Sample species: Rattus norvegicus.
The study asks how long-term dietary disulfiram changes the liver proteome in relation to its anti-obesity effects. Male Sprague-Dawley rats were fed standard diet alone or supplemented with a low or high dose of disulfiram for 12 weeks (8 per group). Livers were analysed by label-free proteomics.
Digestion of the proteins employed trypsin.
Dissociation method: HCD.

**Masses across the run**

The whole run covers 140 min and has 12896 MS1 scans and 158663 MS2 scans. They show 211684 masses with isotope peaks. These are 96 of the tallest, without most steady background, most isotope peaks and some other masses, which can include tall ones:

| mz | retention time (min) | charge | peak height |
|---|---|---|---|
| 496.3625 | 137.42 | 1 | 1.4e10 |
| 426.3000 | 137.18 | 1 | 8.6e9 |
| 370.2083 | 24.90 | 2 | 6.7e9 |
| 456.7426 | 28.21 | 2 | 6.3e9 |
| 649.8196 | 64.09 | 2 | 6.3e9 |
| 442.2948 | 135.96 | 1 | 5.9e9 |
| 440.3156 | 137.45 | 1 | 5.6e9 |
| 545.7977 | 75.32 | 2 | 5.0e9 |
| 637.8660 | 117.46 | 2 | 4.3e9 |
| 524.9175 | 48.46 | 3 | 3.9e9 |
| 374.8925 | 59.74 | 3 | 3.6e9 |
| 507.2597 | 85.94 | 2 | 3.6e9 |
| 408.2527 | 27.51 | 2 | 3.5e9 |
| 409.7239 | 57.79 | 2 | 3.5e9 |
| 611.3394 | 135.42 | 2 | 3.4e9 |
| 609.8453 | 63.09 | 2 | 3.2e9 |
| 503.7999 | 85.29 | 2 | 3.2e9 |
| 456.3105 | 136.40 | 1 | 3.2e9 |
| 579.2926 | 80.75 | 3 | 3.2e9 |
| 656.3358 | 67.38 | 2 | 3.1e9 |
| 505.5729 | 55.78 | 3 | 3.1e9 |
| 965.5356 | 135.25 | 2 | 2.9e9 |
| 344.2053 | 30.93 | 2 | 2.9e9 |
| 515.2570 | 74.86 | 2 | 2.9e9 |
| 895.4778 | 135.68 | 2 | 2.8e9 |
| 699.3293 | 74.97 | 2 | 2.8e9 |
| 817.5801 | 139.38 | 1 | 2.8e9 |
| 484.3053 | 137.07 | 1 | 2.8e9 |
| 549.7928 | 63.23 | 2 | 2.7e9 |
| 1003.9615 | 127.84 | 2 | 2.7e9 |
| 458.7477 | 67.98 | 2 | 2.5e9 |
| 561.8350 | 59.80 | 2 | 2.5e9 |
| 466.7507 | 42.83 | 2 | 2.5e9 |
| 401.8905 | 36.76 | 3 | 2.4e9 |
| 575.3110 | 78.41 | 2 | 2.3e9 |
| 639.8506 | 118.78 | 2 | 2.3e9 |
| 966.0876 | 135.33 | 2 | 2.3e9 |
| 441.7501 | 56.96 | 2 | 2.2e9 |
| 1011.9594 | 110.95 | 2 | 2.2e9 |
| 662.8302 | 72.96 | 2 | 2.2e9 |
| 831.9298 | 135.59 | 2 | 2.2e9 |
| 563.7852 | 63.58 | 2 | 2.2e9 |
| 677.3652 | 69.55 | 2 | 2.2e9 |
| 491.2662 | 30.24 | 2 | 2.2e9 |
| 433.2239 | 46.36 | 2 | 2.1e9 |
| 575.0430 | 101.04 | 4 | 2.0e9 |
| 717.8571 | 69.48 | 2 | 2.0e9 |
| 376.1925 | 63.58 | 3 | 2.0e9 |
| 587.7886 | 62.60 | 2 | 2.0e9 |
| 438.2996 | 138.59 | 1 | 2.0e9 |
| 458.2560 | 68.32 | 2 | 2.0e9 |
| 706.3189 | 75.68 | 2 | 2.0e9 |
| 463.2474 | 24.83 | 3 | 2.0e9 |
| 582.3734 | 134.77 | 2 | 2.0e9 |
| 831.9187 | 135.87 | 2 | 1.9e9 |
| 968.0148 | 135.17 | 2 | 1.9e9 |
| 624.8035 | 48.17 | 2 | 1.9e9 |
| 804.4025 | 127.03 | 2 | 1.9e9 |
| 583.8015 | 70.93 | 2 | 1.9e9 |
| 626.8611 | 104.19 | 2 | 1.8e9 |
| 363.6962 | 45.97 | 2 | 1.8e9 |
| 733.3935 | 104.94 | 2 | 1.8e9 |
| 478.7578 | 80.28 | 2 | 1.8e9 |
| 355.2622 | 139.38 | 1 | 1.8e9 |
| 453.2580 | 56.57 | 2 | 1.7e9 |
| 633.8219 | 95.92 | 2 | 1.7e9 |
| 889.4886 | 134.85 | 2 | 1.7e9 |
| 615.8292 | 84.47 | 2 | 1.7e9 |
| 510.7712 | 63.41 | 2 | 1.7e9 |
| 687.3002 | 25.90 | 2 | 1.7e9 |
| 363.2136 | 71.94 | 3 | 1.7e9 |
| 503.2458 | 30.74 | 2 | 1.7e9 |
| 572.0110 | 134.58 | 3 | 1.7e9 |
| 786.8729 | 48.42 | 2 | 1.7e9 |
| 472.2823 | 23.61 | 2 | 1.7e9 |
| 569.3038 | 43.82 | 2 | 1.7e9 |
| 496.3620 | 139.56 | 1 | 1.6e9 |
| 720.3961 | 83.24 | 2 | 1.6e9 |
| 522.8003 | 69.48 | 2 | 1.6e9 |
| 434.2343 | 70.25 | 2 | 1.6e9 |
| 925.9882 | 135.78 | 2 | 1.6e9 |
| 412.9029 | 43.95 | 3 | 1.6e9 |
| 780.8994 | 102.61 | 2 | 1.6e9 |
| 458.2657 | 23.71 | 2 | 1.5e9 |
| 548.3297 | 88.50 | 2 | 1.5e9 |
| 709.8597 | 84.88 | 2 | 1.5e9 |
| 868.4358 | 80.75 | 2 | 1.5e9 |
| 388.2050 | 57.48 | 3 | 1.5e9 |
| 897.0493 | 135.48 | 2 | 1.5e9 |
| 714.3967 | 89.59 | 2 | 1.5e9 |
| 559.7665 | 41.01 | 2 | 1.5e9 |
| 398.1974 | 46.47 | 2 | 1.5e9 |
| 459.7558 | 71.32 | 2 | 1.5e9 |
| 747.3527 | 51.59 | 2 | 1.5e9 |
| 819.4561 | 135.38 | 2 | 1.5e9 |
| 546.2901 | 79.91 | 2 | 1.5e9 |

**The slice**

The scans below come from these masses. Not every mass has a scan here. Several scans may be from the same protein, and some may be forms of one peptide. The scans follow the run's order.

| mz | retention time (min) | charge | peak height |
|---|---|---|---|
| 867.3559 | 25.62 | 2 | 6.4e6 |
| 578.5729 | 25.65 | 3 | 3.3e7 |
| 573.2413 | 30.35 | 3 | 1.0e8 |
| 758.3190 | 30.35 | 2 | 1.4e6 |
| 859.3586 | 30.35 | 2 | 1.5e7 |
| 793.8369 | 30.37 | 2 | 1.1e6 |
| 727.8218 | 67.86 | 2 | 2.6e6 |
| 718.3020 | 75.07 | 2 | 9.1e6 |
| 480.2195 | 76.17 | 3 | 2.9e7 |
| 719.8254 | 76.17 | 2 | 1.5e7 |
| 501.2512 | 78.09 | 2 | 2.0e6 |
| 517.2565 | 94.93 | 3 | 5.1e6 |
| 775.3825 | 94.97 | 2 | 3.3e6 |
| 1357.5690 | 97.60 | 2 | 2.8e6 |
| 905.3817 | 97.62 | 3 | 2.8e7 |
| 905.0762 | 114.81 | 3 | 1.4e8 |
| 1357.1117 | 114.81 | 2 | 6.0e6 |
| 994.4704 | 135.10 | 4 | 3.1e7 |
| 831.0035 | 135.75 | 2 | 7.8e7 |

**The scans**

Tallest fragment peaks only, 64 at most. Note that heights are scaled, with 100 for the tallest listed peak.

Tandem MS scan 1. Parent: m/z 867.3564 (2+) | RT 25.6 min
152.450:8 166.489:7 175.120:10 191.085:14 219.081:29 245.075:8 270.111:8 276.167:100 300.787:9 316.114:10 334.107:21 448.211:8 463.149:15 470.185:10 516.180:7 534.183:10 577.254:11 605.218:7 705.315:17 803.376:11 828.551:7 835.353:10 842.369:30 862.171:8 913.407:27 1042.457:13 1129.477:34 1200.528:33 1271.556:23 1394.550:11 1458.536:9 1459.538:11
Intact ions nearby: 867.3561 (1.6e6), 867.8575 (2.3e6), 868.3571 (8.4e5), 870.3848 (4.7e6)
Peptide: M[+15.9949]ADEAASEAHQEGDTR (99%)
Protein: Fibrinogen alpha chain (Fga, P06399)
Ion assignments:
175.120  y(1)
276.167  y(2)
448.211  y(4)
577.254  y(5)
705.315  y(6)
842.369  y(7)
913.407  y(8)
1042.457  y(9)
1129.477  y(10)
1200.528  y(11)
1271.556  y(12)
219.081  b(2)
334.107  b(3)
463.149  b(4)
534.183  b(5)
605.218  b(6)
1458.536  b(14)
470.185  b(5)-CH4SO
516.180  b(5)-H2O
191.085  a(2)
835.353  parent-CH4SO++
245.075  int. DE
316.114  int. ADE
1459.538  b(14) isotope

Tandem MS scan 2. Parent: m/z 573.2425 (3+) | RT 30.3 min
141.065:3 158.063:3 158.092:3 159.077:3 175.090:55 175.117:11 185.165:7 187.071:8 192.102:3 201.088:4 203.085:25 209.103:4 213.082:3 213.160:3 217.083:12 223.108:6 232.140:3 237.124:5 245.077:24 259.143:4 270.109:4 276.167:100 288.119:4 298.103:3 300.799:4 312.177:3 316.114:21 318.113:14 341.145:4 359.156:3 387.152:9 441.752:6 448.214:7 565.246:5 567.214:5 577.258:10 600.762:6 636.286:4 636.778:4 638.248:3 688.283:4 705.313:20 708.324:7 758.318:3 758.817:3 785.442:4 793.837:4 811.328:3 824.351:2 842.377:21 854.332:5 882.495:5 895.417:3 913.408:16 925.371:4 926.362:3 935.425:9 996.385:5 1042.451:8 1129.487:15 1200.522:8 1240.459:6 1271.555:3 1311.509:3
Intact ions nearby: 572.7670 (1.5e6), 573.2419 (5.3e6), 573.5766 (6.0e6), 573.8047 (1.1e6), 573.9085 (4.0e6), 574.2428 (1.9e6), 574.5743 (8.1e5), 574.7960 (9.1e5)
Relative to scan 1, the neutral mass is about 15.99 Da lighter. Recurring here: that scan's y(5), y(6), y(7), y(8), y(9), y(10), y(11) and y(12). Moved by the same mass: scan 1's b(2) to 203.085, b(3) to 318.113.
Peptide: MADEAASEAHQEGDTR (99%)
Protein: Fibrinogen alpha chain (Fga, P06399)
Ion assignments:
175.117  y(1)
276.167  y(2)
448.214  y(4)
577.258  y(5)
705.313  y(6)
842.377  y(7)
913.408  y(8)
1042.451  y(9)
1129.487  y(10)
565.246  y(10)++
1200.522  y(11)
600.762  y(11)++
1271.555  y(12)
636.286  y(12)++
758.318  y(14)++
793.837  y(15)++
203.085  b(2)
318.113  b(3)
158.092  y(1)-NH3
259.143  y(2)-NH3
688.283  y(6)-NH3
824.351  y(7)-H2O
175.090  a(2)
141.065  int. AS-H2O
159.077  int. AS
187.071  int. AD
201.088  int. EA
209.103  int. AH
217.083  int. SE
245.077  int. DE
270.109  int. ASE-H2O
288.119  int. ASE
298.103  int. ADE-H2O
316.114  int. ADE
359.156  int. EAAS
387.152  int. ADEA
758.817  y(14)++ isotope

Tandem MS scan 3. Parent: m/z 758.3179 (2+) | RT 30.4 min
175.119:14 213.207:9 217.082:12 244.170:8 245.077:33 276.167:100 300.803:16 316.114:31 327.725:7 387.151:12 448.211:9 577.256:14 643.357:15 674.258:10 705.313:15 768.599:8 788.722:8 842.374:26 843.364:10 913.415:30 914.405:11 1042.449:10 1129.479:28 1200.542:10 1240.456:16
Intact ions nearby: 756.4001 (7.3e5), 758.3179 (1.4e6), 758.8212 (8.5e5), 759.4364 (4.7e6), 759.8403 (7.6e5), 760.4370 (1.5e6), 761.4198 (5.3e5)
Relative to scan 2, the neutral mass is about 202.08 Da lighter. The two peak together, so the shorter may have broken off the longer in the ion source. The peaks in common include that scan's y(4), y(5), y(6), y(7), y(8), y(9), y(10) and y(11).
Peptide: DEAASEAHQEGDTR (99%)
Protein: Fibrinogen alpha chain (Fga, P06399)
Ion assignments:
175.119  y(1)
276.167  y(2)
448.211  y(4)
577.256  y(5)
705.313  y(6)
842.374  y(7)
913.415  y(8)
1042.449  y(9)
1129.479  y(10)
1200.542  y(11)
245.077  b(2)
316.114  b(3)
387.151  b(4)
674.258  b(7)
1240.456  b(12)
217.082  a(2)

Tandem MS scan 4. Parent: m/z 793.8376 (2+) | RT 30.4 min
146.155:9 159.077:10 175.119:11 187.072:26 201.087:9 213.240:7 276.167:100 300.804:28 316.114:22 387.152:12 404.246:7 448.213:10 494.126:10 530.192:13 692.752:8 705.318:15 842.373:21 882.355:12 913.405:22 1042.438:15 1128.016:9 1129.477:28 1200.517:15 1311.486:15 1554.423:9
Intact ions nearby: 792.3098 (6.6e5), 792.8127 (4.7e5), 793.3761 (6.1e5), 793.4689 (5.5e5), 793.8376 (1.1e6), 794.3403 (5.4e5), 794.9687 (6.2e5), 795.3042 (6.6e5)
Relative to scan 3, this peptide measures about 71.04 Da heavier. The two peak together, so the shorter may have broken off the longer in the ion source. Shared peaks include scan 3's y(2), y(4), y(6), y(7), y(8), y(9), y(10) and y(11). Moved by the same mass: that scan's b(2) to 316.114 (b(3) here), b(3) to 387.152 (b(4) here), b(12) to 1311.486 (b(13) here).
Peptide: ADEAASEAHQEGDTR (99%)
Protein: Fibrinogen alpha chain (Fga, P06399)
Ion assignments:
175.119  y(1)
276.167  y(2)
448.213  y(4)
705.318  y(6)
842.373  y(7)
913.405  y(8)
1042.438  y(9)
1129.477  y(10)
1200.517  y(11)
187.072  b(2)
316.114  b(3)
387.152  b(4)
882.355  b(9)
1311.486  b(13)
159.077  a(2)
201.087  int. EA

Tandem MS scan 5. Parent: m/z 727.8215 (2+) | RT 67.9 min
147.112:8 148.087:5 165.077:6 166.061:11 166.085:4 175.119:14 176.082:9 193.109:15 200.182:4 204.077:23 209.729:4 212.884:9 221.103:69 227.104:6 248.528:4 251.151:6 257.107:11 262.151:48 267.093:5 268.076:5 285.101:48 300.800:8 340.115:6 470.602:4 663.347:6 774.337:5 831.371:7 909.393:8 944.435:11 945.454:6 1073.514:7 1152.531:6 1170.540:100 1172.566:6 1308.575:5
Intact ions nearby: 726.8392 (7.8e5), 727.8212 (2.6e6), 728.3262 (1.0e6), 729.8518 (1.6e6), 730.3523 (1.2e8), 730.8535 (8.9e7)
Peptide: M[+15.9949]HPELGSFYDSR (99%)
Protein: Fibrinogen alpha chain (Fga, P06399)
Ion assignments:
175.119  y(1)
262.151  y(2)
774.337  y(6)
831.371  y(7)
944.435  y(8)
1170.540  y(10)
285.101  b(2)
1152.531  y(10)-H2O
221.103  b(2)-CH4SO
267.093  b(2)-H2O
257.107  a(2)
227.104  int. PE

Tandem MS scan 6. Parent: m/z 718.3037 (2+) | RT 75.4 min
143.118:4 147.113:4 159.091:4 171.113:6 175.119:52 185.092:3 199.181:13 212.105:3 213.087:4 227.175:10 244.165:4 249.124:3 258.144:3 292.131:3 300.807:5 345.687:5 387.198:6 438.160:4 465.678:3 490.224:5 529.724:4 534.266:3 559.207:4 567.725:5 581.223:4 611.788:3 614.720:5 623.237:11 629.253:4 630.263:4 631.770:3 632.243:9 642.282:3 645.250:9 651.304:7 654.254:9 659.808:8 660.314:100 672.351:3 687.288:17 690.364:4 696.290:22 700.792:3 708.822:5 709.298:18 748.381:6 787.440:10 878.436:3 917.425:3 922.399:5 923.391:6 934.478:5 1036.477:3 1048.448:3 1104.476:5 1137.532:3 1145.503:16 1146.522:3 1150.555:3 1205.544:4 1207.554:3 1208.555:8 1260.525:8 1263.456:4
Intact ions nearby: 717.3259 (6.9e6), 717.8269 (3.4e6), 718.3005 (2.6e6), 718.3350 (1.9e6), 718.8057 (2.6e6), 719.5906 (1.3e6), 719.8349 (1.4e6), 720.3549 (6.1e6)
Peptide: unknown

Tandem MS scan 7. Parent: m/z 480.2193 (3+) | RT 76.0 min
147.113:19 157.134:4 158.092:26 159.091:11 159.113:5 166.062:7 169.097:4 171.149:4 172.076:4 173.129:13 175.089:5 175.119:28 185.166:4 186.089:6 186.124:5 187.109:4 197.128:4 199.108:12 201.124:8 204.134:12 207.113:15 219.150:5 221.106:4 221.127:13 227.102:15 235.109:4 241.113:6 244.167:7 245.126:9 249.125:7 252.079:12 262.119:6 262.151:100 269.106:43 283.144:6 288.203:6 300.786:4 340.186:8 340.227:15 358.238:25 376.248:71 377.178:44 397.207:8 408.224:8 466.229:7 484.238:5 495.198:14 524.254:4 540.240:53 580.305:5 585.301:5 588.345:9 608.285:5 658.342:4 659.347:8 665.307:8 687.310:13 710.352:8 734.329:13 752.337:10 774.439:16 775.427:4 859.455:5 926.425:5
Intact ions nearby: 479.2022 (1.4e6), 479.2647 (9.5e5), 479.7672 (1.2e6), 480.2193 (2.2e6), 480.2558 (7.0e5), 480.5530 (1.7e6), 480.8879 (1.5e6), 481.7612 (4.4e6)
Against scan 5, the neutral mass is about 15.99 Da lighter. The peaks in common include scan 5's y(1) and y(2). Moved by the same mass: scan 5's b(2) to 269.106.
Peptide: MHPELGSFYDSR (99%)
Protein: Fibrinogen alpha chain (Fga, P06399)
Ion assignments:
175.119  y(1)
262.151  y(2)
377.178  y(3)
540.240  y(4)
687.310  y(5)
269.106  b(2)
495.198  b(4)
608.285  b(5)
665.307  b(6)
752.337  b(7)
158.092  y(1)-NH3
245.126  y(2)-NH3
734.329  b(7)-H2O
241.113  a(2)
199.108  int. PE-CO
207.113  int. SF-CO
227.102  int. PE
235.109  int. SF
340.186  int. PEL
397.207  int. PELG
484.238  int. PELGS

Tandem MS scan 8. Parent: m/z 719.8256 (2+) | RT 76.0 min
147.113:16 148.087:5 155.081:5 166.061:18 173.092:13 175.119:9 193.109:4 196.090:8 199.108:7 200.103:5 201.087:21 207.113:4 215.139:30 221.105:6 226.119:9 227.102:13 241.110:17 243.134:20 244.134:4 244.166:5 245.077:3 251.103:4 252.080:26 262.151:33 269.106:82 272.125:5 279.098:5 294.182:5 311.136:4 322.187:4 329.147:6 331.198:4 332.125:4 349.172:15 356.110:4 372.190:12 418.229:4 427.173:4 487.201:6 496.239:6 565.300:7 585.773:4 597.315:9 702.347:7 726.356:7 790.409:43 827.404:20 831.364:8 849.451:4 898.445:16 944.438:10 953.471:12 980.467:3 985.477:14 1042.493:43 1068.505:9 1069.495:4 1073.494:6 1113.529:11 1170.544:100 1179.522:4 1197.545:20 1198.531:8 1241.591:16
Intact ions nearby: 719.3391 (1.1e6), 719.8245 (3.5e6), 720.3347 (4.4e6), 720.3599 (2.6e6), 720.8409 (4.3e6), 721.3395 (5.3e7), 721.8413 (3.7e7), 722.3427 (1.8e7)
The same neutral mass as scan 7, at another charge and at about the same time. The peaks in common include that scan's b(2), y(1) and y(2).
Peptide: MHPELGSFYDSR (99%)
Protein: Fibrinogen alpha chain (Fga, P06399)
Ion assignments:
175.119  y(1)
262.151  y(2)
831.364  y(7)
1073.494  y(9)
1170.544  y(10)
585.773  y(10)++
269.106  b(2)
241.110  a(2)

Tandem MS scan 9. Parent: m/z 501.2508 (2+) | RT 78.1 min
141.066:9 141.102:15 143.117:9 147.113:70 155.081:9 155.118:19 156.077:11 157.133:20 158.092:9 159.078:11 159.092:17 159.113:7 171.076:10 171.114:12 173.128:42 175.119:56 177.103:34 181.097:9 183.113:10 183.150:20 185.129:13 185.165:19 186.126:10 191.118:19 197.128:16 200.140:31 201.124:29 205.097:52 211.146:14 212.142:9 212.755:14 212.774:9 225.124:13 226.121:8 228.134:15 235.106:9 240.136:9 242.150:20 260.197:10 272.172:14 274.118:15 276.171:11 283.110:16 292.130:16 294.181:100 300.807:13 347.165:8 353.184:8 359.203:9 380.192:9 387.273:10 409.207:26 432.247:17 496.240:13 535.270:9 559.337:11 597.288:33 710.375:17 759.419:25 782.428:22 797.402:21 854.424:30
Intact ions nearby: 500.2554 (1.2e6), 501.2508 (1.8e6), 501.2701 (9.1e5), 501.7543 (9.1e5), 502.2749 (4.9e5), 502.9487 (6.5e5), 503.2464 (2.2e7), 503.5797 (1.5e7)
Peptide: FGSLTSN[+0.9840]FK (99%)
Protein: Fibrinogen alpha chain (Fga, P06399)
Ion assignments:
147.113  y(1)
294.181  y(2)
409.207  y(3)
496.240  y(4)
597.288  y(5)
710.375  y(6)
797.402  y(7)
854.424  y(8)
205.097  b(2)
292.130  b(3)
276.171  y(2)-H2O
274.118  b(3)-H2O
177.103  a(2)

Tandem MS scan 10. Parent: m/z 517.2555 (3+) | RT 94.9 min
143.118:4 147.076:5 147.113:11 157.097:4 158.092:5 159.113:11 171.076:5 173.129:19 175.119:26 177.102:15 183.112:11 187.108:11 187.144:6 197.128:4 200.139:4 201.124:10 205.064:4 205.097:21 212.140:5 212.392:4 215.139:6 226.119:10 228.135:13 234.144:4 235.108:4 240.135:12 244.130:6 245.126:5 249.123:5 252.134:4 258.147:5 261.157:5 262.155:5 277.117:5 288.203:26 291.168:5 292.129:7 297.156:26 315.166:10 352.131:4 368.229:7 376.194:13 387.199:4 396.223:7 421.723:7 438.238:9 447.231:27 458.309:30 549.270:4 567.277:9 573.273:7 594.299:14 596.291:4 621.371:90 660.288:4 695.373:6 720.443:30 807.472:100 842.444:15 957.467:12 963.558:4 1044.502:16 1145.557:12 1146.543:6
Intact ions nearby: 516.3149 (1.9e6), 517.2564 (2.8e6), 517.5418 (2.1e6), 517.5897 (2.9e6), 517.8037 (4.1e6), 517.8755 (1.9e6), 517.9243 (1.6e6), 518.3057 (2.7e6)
Relative to scan 9, this peptide measures about 548.26 Da heavier. Recurring here: scan 9's b(2), b(3) and y(1). Shifted by that mass: scan 9's y(2) to 842.444 (y(7) here), y(3) to 957.467 (y(8) here), y(4) to 1044.502 (y(9) here), y(5) to 1145.557 (y(10) here).
Peptide: FGSLTSN[+0.9840]FKEFGSK (99%)
Protein: Fibrinogen alpha chain (Fga, P06399)
Ion assignments:
147.113  y(1)
234.144  y(2)
291.168  y(3)
438.238  y(4)
567.277  y(5)
695.373  y(6)
842.444  y(7)
421.723  y(7)++
957.467  y(8)
1044.502  y(9)
1145.557  y(10)
573.273  y(10)++
205.097  b(2)
292.129  b(3)
549.270  y(5)-H2O
387.199  b(4)-H2O
177.102  a(2)
240.135  int. GSL-H2O
258.147  int. GSL

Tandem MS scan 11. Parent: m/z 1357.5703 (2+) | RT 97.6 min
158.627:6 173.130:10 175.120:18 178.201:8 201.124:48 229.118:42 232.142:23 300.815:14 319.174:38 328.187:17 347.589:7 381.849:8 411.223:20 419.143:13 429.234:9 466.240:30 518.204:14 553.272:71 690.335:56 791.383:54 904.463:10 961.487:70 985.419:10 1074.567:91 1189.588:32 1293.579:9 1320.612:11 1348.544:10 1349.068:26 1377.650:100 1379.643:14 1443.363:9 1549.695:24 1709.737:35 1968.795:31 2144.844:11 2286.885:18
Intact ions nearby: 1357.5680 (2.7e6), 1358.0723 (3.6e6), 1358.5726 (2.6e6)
Peptide: EVVTSDDGSDC[+57.0215]GDGMDLGLTHSFSGR (99%)
Protein: Fibrinogen alpha chain (Fga, P06399)
Ion assignments:
175.120  y(1)
232.142  y(2)
319.174  y(3)
466.240  y(4)
553.272  y(5)
690.335  y(6)
791.383  y(7)
904.463  y(8)
961.487  y(9)
1074.567  y(10)
1189.588  y(11)
1320.612  y(12)
1377.650  y(13)
1549.695  y(15)
1709.737  y(16)
1968.795  y(19)
229.118  b(2)
328.187  b(3)
429.234  b(4)
411.223  b(4)-H2O
201.124  a(2)
1348.544  parent-H2O++
1349.068  parent-NH3++
419.143  int. TSDD

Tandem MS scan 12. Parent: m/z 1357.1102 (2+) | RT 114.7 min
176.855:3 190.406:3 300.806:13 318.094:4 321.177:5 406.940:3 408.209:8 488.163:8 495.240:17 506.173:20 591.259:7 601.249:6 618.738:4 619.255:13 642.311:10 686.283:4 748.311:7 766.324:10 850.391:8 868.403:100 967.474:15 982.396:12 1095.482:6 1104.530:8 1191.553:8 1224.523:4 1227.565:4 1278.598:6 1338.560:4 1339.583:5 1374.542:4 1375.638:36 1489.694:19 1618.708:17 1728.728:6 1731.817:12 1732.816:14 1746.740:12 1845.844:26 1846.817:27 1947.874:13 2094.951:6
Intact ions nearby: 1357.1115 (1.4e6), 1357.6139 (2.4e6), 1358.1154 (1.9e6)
Peptide: TSDSDIFTDIENPSSHVPEFSSSSK (99%)
Protein: Fibrinogen alpha chain (Fga, P06399)
Ion assignments:
321.177  y(3)
408.209  y(4)
495.240  y(5)
642.311  y(6)
868.403  y(8)
967.474  y(9)
1104.530  y(10)
1191.553  y(11)
1278.598  y(12)
1375.638  y(13)
1489.694  y(14)
1618.708  y(15)
1731.817  y(16)
1846.817  y(17)
1947.874  y(18)
2094.951  y(19)
506.173  b(5)
619.255  b(6)
766.324  b(7)
982.396  b(9)
1095.482  b(10)
1224.523  b(11)
1338.560  b(12)
1746.740  b(16)
850.391  y(8)-H2O
488.163  b(5)-H2O
601.249  b(6)-H2O
748.311  b(7)-H2O
1728.728  b(16)-H2O
591.259  a(6)
318.094  int. DSD
1732.816  y(16) isotope

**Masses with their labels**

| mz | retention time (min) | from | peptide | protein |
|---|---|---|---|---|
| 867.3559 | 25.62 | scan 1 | M[+15.9949]ADEAASEAHQEGDTR | Fga |
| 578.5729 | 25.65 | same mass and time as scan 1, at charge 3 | M[+15.9949]ADEAASEAHQEGDTR | Fga |
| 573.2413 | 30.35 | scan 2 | MADEAASEAHQEGDTR | Fga |
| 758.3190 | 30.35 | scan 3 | DEAASEAHQEGDTR | Fga |
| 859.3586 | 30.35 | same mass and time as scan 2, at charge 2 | MADEAASEAHQEGDTR | Fga |
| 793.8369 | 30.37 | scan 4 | ADEAASEAHQEGDTR | Fga |
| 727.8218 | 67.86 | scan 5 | M[+15.9949]HPELGSFYDSR | Fga |
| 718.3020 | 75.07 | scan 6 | unknown | - |
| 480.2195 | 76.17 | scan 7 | MHPELGSFYDSR | Fga |
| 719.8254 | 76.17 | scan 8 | MHPELGSFYDSR | Fga |
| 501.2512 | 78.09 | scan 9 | FGSLTSN[+0.9840]FK | Fga |
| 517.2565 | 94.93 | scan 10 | FGSLTSN[+0.9840]FKEFGSK | Fga |
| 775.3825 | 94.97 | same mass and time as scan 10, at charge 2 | FGSLTSN[+0.9840]FKEFGSK | Fga |
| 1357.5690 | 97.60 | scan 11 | EVVTSDDGSDC[+57.0215]GDGMDLGLTHSFSGR | Fga |
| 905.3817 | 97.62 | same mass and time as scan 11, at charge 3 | EVVTSDDGSDC[+57.0215]GDGMDLGLTHSFSGR | Fga |
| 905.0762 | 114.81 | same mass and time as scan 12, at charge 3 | TSDSDIFTDIENPSSHVPEFSSSSK | Fga |
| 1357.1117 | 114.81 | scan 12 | TSDSDIFTDIENPSSHVPEFSSSSK | Fga |
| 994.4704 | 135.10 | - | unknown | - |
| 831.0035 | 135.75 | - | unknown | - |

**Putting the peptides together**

- Scans 1, 2, 3, 4, 5, 7, 8, 9, 10, 11 and 12: 8 peptides of Fibrinogen alpha chain (Fga, P06399). These scans cover residues 424-449, 456-506 and 520-535 of its 782 residues.